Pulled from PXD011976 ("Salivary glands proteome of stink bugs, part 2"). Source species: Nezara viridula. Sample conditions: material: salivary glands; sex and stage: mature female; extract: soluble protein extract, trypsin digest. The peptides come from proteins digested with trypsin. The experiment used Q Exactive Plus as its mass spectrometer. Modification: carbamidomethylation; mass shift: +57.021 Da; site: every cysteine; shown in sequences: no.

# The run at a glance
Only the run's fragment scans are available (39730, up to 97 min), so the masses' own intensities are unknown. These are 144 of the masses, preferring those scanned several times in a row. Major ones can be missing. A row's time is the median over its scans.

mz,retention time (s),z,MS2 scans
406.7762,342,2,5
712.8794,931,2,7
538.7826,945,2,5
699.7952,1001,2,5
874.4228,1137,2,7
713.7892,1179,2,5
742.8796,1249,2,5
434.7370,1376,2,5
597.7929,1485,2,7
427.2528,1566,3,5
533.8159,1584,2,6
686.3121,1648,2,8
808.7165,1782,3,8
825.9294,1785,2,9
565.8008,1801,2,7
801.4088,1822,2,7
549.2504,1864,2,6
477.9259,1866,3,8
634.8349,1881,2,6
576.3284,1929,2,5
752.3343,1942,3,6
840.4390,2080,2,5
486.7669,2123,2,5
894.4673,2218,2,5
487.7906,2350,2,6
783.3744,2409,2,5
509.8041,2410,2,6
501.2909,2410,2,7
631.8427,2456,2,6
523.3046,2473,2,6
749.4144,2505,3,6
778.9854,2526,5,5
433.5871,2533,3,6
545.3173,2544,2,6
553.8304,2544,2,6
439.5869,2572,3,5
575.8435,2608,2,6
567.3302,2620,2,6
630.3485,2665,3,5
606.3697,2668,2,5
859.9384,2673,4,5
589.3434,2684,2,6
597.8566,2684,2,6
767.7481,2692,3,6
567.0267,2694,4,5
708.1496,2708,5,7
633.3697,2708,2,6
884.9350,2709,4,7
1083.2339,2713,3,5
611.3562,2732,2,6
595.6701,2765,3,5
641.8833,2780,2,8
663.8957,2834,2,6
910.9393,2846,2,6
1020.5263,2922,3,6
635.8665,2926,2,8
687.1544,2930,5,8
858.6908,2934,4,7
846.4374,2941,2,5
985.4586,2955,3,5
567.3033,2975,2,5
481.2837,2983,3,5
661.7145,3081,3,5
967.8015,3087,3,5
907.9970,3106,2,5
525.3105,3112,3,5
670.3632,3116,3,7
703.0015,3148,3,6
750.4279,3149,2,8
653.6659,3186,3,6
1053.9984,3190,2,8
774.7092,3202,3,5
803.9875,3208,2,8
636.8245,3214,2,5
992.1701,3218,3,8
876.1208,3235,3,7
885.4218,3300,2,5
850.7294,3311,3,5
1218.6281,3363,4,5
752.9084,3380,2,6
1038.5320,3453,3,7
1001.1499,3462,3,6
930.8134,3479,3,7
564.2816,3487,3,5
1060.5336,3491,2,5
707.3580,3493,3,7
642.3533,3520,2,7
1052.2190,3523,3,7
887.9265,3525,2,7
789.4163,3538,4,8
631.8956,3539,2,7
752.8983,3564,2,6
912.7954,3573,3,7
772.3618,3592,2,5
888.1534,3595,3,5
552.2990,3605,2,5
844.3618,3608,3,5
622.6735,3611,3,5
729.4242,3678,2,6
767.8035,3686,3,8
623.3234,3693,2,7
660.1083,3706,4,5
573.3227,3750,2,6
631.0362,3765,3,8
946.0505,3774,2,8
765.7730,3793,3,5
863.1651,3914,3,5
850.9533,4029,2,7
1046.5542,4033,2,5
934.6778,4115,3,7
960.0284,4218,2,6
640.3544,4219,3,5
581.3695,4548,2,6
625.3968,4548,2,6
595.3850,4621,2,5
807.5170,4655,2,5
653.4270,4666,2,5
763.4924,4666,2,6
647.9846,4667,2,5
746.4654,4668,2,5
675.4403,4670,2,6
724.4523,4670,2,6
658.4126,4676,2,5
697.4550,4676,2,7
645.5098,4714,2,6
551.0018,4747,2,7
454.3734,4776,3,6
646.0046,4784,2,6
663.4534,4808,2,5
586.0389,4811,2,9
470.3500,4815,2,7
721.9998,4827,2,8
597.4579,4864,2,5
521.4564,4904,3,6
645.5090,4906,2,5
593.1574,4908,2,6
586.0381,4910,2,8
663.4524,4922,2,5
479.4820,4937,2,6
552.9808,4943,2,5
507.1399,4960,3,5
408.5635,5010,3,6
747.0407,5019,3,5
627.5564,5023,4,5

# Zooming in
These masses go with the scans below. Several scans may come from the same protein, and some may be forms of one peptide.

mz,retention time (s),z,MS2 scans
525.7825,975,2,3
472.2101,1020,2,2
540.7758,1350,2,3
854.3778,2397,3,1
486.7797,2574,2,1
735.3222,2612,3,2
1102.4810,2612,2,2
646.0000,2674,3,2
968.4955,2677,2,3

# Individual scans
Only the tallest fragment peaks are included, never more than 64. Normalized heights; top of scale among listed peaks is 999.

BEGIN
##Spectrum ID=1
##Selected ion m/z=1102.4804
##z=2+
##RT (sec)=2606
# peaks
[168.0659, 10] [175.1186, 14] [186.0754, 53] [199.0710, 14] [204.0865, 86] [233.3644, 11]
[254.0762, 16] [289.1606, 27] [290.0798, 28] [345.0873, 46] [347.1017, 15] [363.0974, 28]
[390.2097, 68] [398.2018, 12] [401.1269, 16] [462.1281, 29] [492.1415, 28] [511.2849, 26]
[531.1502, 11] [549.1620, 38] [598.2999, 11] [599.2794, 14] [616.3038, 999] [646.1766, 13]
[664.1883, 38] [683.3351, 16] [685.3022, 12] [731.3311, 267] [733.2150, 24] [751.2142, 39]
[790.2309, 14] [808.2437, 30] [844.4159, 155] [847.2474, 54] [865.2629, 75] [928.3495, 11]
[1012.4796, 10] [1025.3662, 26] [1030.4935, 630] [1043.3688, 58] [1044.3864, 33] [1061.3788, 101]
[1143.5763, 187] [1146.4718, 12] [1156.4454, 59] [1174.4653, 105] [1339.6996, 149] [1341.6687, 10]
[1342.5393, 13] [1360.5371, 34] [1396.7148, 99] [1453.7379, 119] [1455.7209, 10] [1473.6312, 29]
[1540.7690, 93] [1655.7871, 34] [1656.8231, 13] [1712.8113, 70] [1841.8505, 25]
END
Interpretation: DSCEGDSGGPVIWLDPETNR
Assignment confidence: secure, 99%
Source protein: Peptidase S1 domain-containing protein (NEZAVI_LOCUS1506, A0A9P0H1Y2)
Fragment matches: 616.30 [y5], 1030.49 [y8], 731.33 [y6], 1143.58 [y9], 844.42 [y7], 1339.70 [y11], 1453.74 [y13], 1174.47 [b12], 1061.38 [b11], 1396.71 [y12], 1540.77 [y14], 865.26 [b9], 1712.81 [y16], 390.21 [y3], 1156.45 [b12-H2O], 1043.37 [b11-H2O], 847.25 [b9-H2O], 345.09 [b3-H2O], 751.21 [b7], 549.16 [b5], 664.19 [b6], 1360.54 [b13], 1655.79 [y15], 808.24 [b8], 462.13 [internal CEGD], 1473.63 [b14], 492.14 [b4], 363.10 [b3], 290.08 [internal CE], 289.16 [y2], 1841.85 [y17], 733.22 [b7-H2O], 347.10 [internal CEG], 599.28 [y5-NH3], 790.23 [b8-H2O], 175.12 [y1], 1342.54 [b13-H2O], 646.18 [b6-H2O], 1146.47 [a12], 598.30 [y5-H2O], 531.15 [b5-H2O], 1012.48 [y8-H2O]

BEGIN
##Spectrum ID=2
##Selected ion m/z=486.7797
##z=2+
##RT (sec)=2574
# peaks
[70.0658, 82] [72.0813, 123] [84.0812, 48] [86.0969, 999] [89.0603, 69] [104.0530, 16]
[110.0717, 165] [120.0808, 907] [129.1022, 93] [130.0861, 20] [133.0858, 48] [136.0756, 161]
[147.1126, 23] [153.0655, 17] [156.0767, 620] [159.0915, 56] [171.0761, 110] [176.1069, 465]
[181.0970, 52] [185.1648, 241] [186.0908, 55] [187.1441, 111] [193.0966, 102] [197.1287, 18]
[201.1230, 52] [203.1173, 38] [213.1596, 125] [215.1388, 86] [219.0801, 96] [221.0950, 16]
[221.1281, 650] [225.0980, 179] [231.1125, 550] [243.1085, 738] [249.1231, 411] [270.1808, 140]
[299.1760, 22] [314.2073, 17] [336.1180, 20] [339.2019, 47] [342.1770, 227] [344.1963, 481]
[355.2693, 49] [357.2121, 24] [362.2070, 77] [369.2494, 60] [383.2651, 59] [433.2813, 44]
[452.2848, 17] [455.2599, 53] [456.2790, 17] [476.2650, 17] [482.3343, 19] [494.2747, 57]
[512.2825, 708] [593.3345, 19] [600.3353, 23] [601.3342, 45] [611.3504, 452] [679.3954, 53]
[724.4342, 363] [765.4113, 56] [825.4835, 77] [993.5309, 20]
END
Interpretation: FTLVGLVSH
Assignment confidence: secure, 99%
Source protein: Peptidase S1 domain-containing protein (NEZAVI_LOCUS1506, A0A9P0H1Y2)
Fragment matches: 86.10 [imm L/I], 120.08 [imm F], 243.11 [y2], 512.28 [y5], 221.13 [a2], 156.08 [y1], 231.11 [b2-H2O], 344.20 [b3-H2O], 611.35 [y6], 249.12 [b2], 724.43 [y7], 185.16 [internal LV-CO], 342.18 [y3], 225.10 [y2-H2O], 110.07 [imm H], 270.18 [internal LVG], 213.16 [internal LV], 72.08 [imm V], 187.14 [internal TL-CO], 215.14 [internal TL], 362.21 [b3], 825.48 [y8], 369.25 [internal VGLV], 383.27 [internal LVGL], 494.27 [y5-H2O], 455.26 [y4], 357.21 [internal GLVS], 593.33 [y6-H2O], 197.13 [internal TL-H2O], 314.21 [internal TLV]

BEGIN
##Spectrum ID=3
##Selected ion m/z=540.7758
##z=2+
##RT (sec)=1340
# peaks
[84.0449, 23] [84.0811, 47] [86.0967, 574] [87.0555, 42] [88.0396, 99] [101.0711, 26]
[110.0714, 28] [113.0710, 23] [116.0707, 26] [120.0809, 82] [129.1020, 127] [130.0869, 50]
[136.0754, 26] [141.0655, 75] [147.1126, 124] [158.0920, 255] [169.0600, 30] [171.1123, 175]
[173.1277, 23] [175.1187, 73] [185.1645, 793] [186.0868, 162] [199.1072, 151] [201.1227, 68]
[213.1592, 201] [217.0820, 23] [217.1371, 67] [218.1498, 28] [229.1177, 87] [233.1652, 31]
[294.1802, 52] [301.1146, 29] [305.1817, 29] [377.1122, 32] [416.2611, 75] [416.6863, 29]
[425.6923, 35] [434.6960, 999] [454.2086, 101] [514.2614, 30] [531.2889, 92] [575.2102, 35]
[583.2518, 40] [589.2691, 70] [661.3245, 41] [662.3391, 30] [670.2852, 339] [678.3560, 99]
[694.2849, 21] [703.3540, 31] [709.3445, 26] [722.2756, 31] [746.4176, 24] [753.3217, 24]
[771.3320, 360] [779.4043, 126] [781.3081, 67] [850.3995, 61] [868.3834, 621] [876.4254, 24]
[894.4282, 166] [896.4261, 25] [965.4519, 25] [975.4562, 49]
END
Interpretation: VIPTSECFK
Assignment confidence: secure, 99%
Source protein: Peptidase S1 domain-containing protein (NEZAVI_LOCUS1506, A0A9P0H1Y2)
Fragment matches: 434.70 [y7^2], 185.16 [a2], 868.38 [y7], 86.10 [imm L/I], 771.33 [y6], 670.29 [y5], 213.16 [b2], 171.11 [internal PT-CO], 199.11 [internal PT], 129.10 [y1-H2O], 147.11 [y1], 454.21 [y3], 120.08 [imm F], 294.18 [y2], 130.09 [y1-NH3], 84.08 [imm K-NH3], 583.25 [y4], 425.69 [y7-H2O^2], 575.21 [internal PTSEC], 377.11 [internal SEC], 722.28 [internal PTSECF], 753.32 [y6-H2O], 217.08 [internal SE], 84.04 [imm E-H2O]
Probable co-eluting peptide: NADTFDIQR (2+, m/z 540.26): 175.12 [y1], 186.09 [b2], 301.11 [b3], 416.26 [y3], 531.29 [y4], 678.36 [y5], 779.40 [y6], 894.43 [y7]

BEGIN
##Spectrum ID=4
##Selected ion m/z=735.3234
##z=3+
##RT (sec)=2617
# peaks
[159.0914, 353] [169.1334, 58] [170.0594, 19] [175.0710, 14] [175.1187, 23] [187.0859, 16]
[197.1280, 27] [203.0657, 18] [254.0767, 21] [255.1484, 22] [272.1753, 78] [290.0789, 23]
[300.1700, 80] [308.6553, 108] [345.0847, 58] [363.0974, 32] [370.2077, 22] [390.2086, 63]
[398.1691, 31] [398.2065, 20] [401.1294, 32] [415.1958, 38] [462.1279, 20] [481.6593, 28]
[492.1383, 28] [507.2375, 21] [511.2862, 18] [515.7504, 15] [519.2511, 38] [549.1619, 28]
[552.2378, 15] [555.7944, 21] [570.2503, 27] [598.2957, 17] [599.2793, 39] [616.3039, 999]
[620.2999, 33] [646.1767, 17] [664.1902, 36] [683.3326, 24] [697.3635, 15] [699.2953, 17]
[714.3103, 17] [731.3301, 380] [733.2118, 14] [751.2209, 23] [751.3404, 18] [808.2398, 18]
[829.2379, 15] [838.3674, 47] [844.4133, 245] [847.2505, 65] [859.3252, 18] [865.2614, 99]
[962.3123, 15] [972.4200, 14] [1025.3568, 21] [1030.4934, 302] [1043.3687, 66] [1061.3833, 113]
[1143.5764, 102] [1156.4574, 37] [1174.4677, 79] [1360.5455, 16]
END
The same neutral mass as scan 1, at another charge and at about the same time. Shared peaks include that scan's b13, y1, y3, y5, y6, y7, y8 and y9.
Interpretation: DSCEGDSGGPVIWLDPETNR
Assignment confidence: secure, 99%
Source protein: Peptidase S1 domain-containing protein (NEZAVI_LOCUS1506, A0A9P0H1Y2)
Fragment matches: 616.30 [y5], 731.33 [y6], 159.09 [imm W], 1030.49 [y8], 844.41 [y7], 1061.38 [b11], 308.66 [y5^2], 1143.58 [y9], 865.26 [b9], 300.17 [internal IW], 1174.47 [b12], 272.18 [internal IW-CO], 1043.37 [b11-H2O], 847.25 [b9-H2O], 390.21 [y3], 169.13 [internal PV-CO], 345.08 [b3-H2O], 599.28 [y5-NH3], 519.25 [y4], 415.20 [internal WLD], 1156.46 [b12-H2O], 664.19 [b6], 363.10 [b3], 549.16 [b5], 492.14 [b4], 197.13 [internal PV], 751.22 [b7], 290.08 [internal CE], 175.12 [y1], 507.24 [y8-NH3^2], 462.13 [internal CEGD], 203.07 [b2], 808.24 [b8], 714.31 [y6-NH3], 646.18 [b6-H2O], 598.30 [y5-H2O], 1360.55 [b13], 962.31 [b10], 515.75 [y8^2], 175.07 [a2], 733.21 [b7-H2O]

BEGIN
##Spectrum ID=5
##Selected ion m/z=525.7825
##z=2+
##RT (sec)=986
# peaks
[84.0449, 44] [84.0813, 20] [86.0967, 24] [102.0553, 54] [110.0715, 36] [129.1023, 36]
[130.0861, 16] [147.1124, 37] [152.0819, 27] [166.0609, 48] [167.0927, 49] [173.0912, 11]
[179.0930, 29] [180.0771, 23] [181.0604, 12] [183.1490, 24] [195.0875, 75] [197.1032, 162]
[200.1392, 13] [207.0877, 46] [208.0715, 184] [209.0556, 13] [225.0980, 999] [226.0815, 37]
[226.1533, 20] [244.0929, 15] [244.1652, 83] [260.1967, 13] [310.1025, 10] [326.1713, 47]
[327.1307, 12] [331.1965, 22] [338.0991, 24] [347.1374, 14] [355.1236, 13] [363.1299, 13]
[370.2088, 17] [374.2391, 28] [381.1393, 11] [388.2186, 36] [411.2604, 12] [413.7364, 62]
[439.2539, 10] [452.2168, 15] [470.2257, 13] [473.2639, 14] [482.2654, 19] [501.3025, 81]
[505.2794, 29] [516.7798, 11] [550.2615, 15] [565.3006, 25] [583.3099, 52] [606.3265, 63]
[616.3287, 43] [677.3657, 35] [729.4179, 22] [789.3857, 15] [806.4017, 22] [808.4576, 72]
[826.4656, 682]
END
Interpretation: SHPIDIGSPK
Assignment confidence: secure, 99%
Source protein: Peptidase S1 domain-containing protein (NEZAVI_LOCUS1506, A0A9P0H1Y2)
Fragment matches: 225.10 [b2], 826.47 [y8], 197.10 [a2], 244.17 [y2], 501.30 [y5], 808.46 [y8-H2O], 413.74 [y8^2], 583.31 [internal PIDIGS], 326.17 [internal PID], 207.09 [b2-H2O], 616.33 [y6], 147.11 [y1], 129.10 [y1-H2O], 388.22 [y4], 110.07 [imm H], 86.10 [imm L/I], 729.42 [y7], 331.20 [y3], 84.08 [imm K-NH3], 226.15 [y2-H2O], 482.27 [y9^2], 370.21 [y4-H2O], 130.09 [y1-NH3], 789.39 [b8-H2O], 550.26 [b5], 473.26 [y9-H2O^2], 516.78 [precursor-H2O^2], 439.25 [internal PIDI]

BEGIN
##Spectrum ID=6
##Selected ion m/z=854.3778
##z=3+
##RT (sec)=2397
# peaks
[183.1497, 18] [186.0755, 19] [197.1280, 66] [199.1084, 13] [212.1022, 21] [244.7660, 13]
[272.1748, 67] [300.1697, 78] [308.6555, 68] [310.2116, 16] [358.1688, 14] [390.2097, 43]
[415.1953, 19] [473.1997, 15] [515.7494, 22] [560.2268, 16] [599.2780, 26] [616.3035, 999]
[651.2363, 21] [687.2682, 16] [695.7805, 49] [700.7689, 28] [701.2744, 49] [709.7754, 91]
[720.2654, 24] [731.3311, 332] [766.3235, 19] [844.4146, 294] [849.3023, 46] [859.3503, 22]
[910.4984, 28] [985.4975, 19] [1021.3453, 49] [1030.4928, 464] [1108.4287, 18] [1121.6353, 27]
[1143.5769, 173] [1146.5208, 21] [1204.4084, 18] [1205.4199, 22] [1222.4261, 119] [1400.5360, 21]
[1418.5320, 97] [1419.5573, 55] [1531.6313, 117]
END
Compared with scan 4, this peptide measures about 357.16 Da heavier. Shared peaks include scan 4's y3, y5, y5^2, y6, y7, y8, y8^2 and y9. Moved by the same mass: that scan's b2 to 560.23 (b5 here), b3 to 720.27 (b6 here), b4 to 849.30 (b7 here), b6 to 1021.35 (b9 here), b9 to 1222.43 (b12 here).
Interpretation: DNKDSCEGDSGGPVIWLDPETNR
Assignment confidence: secure, 99%
Source protein: Peptidase S1 domain-containing protein (NEZAVI_LOCUS1506, A0A9P0H1Y2)
Fragment matches: 616.30 [y5], 1030.49 [y8], 731.33 [y6], 844.41 [y7], 1143.58 [y9], 1222.43 [b12], 1531.63 [b15], 1418.53 [b14], 709.78 [b14^2], 300.17 [internal IW], 308.66 [y5^2], 272.17 [internal IW-CO], 197.13 [internal PV], 1021.35 [b9], 849.30 [b7], 390.21 [y3], 700.77 [b14-H2O^2], 599.28 [y5-NH3], 720.27 [b6], 859.35 [b16^2], 1205.42 [b12-H2O isotope], 515.75 [y8^2], 651.24 [b13-H2O^2], 212.10 [internal GGP], 1400.54 [b14-H2O], 766.32 [b15^2], 415.20 [internal WLD], 1204.41 [b12-H2O], 310.21 [internal PVI], 560.23 [b5], 473.20 [b4], 358.17 [b3]

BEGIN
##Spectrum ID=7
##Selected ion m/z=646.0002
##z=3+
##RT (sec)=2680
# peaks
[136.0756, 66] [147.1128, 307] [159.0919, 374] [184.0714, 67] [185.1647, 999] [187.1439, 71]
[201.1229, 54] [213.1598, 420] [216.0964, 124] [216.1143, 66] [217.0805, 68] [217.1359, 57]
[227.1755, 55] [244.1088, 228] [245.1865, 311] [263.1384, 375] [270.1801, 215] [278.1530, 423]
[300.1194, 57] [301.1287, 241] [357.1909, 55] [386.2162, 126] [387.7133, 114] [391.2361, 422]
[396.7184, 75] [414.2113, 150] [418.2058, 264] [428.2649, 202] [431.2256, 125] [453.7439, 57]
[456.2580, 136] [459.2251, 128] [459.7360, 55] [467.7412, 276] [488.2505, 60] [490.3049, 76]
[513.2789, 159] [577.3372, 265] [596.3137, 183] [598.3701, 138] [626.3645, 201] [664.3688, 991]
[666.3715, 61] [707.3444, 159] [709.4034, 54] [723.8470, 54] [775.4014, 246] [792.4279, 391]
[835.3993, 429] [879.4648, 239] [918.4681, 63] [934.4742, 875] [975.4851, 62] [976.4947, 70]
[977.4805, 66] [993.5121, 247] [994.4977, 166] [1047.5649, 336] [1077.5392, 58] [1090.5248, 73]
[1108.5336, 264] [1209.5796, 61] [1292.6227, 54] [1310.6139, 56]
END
Interpretation: VLGWGLTTDGGSQSSVLMK
Assignment confidence: secure, 99%
Source protein: Peptidase S1 domain-containing protein (NEZAVI_LOCUS1506, A0A9P0H1Y2)
Fragment matches: 185.16 [a2], 664.37 [y6], 278.15 [y2], 391.24 [y3], 213.16 [b2], 792.43 [y7], 159.09 [imm W], 147.11 [y1], 577.34 [y5], 1108.53 [y11], 993.51 [y10], 775.40 [y7-NH3], 301.13 [internal GWG], 879.46 [y8], 244.11 [internal GW], 270.18 [b3], 428.26 [a4], 626.36 [b6], 513.28 [b5], 414.21 [internal LGWG], 598.37 [a6], 456.26 [b4], 431.23 [y8-H2O^2], 216.10 [internal SQ], 387.71 [y7-H2O^2], 490.30 [y4], 396.72 [y7^2], 1090.52 [y11-H2O], 976.49 [y10-H2O isotope], 217.08 [internal TD], 216.11 [internal GW-CO], 918.47 [y9-H2O], 975.49 [y10-H2O], 1209.58 [y12], 488.25 [y10-H2O^2], 1310.61 [y13], 357.19 [internal LGW], 459.74 [y9-H2O^2], 1292.62 [y13-H2O], 709.40 [b7-H2O]

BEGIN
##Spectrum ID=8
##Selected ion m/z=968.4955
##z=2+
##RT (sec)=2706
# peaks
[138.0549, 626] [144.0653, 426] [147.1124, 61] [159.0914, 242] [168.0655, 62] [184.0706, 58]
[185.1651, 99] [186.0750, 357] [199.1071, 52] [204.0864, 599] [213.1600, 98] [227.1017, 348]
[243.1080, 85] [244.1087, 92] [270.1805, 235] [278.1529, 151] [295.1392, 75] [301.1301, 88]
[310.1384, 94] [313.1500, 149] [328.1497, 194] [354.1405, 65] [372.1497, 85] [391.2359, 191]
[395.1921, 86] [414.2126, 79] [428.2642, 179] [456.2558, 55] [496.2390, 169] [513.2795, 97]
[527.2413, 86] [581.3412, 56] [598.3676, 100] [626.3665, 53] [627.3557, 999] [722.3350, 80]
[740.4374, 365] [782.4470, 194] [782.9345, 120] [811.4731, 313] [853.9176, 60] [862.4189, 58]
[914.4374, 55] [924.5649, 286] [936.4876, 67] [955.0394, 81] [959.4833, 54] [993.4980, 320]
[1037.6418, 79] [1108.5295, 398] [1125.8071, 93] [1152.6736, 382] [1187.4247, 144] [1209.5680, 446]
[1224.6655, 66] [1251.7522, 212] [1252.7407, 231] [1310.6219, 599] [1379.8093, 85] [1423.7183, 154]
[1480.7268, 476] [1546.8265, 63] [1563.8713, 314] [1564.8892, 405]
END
The same neutral mass as scan 7, at another charge and at about the same time. Recurring here: that scan's b6, y1, y2, y3, y10, y11, y12 and y13.
Interpretation: VLGWGLTTDGGSQSSVLMK
Assignment confidence: secure, 99%
Source protein: Peptidase S1 domain-containing protein (NEZAVI_LOCUS1506, A0A9P0H1Y2)
Fragment matches: 1310.62 [y13], 1480.73 [y15], 1209.57 [y12], 1108.53 [y11], 993.50 [y10], 159.09 [imm W], 270.18 [b3], 391.24 [y3], 428.26 [a4], 1423.72 [y14], 278.15 [y2], 598.37 [a6], 185.17 [a2], 213.16 [b2], 513.28 [b5], 301.13 [internal GWG], 414.21 [internal LGWG], 936.49 [y9], 147.11 [y1], 862.42 [y17^2], 456.26 [b4], 959.48 [precursor-H2O^2], 626.37 [b6]

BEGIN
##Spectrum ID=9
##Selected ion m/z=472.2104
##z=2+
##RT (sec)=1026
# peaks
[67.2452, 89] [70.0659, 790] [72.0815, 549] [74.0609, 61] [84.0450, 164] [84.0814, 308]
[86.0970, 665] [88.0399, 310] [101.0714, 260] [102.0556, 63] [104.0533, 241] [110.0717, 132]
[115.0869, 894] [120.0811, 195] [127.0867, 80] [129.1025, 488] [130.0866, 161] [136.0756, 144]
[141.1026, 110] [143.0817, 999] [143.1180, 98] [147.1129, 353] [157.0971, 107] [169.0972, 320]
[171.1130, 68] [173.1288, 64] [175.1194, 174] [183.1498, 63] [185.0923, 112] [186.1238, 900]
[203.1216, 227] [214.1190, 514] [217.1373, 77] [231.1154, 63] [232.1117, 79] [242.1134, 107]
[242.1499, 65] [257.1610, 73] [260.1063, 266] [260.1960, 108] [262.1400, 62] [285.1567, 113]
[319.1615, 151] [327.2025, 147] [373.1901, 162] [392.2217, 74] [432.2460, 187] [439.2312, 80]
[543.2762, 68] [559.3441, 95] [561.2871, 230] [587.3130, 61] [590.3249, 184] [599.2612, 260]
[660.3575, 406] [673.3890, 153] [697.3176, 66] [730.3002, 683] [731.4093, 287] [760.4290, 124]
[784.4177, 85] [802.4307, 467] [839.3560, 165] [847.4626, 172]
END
Interpretation: NVMCTYR
Assignment confidence: probable, 95%
Source protein: Peptidase S1 domain-containing protein (NEZAVI_LOCUS1506, A0A9P0H1Y2)
Fragment matches: 186.12 [a2], 730.30 [y5], 72.08 [imm V], 214.12 [b2], 599.26 [y4], 104.05 [imm M], 175.12 [y1], 136.08 [imm Y], 439.23 [y3], 74.06 [imm T]
Probable co-eluting peptide: AAAAVELGDK (2+, m/z 472.76): 143.08 [b2], 147.11 [y1], 262.14 [y2], 285.16 [b4], 319.16 [y3], 432.25 [y4], 561.29 [y5], 660.36 [y6], 802.43 [y8]

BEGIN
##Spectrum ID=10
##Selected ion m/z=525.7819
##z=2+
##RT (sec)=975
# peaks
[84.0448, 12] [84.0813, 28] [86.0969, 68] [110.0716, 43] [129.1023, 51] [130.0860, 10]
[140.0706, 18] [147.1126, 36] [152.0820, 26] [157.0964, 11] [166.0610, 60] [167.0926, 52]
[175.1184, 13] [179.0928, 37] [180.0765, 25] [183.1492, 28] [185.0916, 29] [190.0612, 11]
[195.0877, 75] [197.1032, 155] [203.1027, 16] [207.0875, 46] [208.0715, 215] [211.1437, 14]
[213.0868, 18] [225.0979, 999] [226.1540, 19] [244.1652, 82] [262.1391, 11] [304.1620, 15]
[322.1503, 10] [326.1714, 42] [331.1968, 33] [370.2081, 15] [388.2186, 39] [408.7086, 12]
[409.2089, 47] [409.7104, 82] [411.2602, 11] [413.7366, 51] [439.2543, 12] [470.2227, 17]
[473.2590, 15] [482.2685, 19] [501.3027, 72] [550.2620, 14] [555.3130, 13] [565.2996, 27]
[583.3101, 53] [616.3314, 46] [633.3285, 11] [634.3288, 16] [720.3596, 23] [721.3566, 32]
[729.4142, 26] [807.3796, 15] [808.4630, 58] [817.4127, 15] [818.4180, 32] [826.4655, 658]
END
The same precursor as scan 5 and at about the same time. Shared peaks include that scan's y3, y4, y5, y6, y7, y8, y8^2 and y9^2.
Interpretation: SHPIDIGSPK
Assignment confidence: secure, 99%
Source protein: Peptidase S1 domain-containing protein (NEZAVI_LOCUS1506, A0A9P0H1Y2)
Fragment matches: 225.10 [b2], 826.47 [y8], 197.10 [a2], 244.17 [y2], 501.30 [y5], 86.10 [imm L/I], 808.46 [y8-H2O], 583.31 [internal PIDIGS], 413.74 [y8^2], 129.10 [y1-H2O], 616.33 [y6], 207.09 [b2-H2O], 110.07 [imm H], 326.17 [internal PID], 388.22 [y4], 147.11 [y1], 331.20 [y3], 185.09 [internal SP], 183.15 [internal PI-CO], 84.08 [imm K-NH3], 729.41 [y7], 720.36 [b7], 226.15 [y2-H2O], 482.27 [y9^2], 473.26 [y9-H2O^2], 370.21 [y4-H2O], 211.14 [internal PI], 550.26 [b5], 439.25 [internal PIDI], 157.10 [internal SP-CO], 322.15 [b3], 130.09 [y1-NH3]

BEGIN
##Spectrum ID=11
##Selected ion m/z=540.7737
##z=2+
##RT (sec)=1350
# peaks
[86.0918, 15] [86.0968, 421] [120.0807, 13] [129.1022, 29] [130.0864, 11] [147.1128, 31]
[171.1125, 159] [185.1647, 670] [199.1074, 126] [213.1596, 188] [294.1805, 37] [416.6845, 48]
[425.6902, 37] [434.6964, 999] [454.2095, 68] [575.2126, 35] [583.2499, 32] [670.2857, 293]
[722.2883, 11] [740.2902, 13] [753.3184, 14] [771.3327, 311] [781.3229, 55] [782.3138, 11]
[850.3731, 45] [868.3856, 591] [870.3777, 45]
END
The same precursor as scan 3 and at about the same time. The peaks in common include scan 3's y1, y2, y3, y4, y5, y6, y7 and y7^2.
Interpretation: VIPTSECFK
Assignment confidence: secure, 99%
Source protein: Peptidase S1 domain-containing protein (NEZAVI_LOCUS1506, A0A9P0H1Y2)
Fragment matches: 434.70 [y7^2], 185.16 [a2], 868.39 [y7], 86.10 [imm L/I], 771.33 [y6], 670.29 [y5], 213.16 [b2], 171.11 [internal PT-CO], 199.11 [internal PT], 454.21 [y3], 850.37 [y7-H2O], 294.18 [y2], 425.69 [y7-H2O^2], 575.21 [internal PTSEC], 583.25 [y4], 147.11 [y1], 129.10 [y1-H2O], 753.32 [y6-H2O], 120.08 [imm F], 130.09 [y1-NH3]

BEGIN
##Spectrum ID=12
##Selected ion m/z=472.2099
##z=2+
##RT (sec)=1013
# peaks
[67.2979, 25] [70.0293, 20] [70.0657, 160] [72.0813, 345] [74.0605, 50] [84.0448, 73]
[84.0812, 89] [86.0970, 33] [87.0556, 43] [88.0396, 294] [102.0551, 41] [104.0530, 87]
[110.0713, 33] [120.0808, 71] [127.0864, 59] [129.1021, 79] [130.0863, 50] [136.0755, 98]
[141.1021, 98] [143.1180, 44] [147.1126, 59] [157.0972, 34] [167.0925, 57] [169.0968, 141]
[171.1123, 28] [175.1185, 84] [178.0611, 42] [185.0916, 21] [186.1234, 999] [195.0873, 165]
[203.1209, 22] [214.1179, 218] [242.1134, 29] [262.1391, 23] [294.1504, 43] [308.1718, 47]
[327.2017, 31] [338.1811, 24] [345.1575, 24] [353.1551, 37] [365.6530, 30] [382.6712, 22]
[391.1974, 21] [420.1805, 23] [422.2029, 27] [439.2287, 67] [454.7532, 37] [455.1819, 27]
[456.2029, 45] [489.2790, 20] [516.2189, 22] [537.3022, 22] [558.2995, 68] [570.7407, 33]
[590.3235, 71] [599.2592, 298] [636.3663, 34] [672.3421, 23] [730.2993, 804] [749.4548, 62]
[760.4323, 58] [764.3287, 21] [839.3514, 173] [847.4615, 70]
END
Same precursor as scan 9 and at about the same time. Shared peaks include scan 9's b2, y1, y3, y4 and y5.
Interpretation: NVMCTYR
Assignment confidence: secure, 99%
Source protein: Peptidase S1 domain-containing protein (NEZAVI_LOCUS1506, A0A9P0H1Y2)
Fragment matches: 186.12 [a2], 730.30 [y5], 72.08 [imm V], 599.26 [y4], 214.12 [b2], 136.08 [imm Y], 104.05 [imm M], 175.12 [y1], 439.23 [y3], 74.06 [imm T], 87.06 [a1], 365.65 [y5^2], 422.20 [y3-NH3], 345.16 [b3], 338.18 [y2]

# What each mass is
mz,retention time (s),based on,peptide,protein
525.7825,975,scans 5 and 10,SHPIDIGSPK,Peptidase S1 domain-containing protein (A0A9P0H1Y2)
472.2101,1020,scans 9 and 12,NVMCTYR,Peptidase S1 domain-containing protein (A0A9P0H1Y2)
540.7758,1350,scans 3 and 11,VIPTSECFK,Peptidase S1 domain-containing protein (A0A9P0H1Y2)
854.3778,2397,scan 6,DNKDSCEGDSGGPVIWLDPETNR,Peptidase S1 domain-containing protein (A0A9P0H1Y2)
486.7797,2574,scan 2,FTLVGLVSH,Peptidase S1 domain-containing protein (A0A9P0H1Y2)
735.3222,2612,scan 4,DSCEGDSGGPVIWLDPETNR,Peptidase S1 domain-containing protein (A0A9P0H1Y2)
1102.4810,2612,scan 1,DSCEGDSGGPVIWLDPETNR,Peptidase S1 domain-containing protein (A0A9P0H1Y2)
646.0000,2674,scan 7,VLGWGLTTDGGSQSSVLMK,Peptidase S1 domain-containing protein (A0A9P0H1Y2)
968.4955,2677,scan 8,VLGWGLTTDGGSQSSVLMK,Peptidase S1 domain-containing protein (A0A9P0H1Y2)

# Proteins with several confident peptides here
- Scans 1, 2, 3, 4, 5, 6, 7, 8, 9, 10, 11 and 12: 7 peptides of Peptidase S1 domain-containing protein (NEZAVI_LOCUS1506, A0A9P0H1Y2). These scans cover residues 184-202, 207-225 and 228-266 of its 308 residues.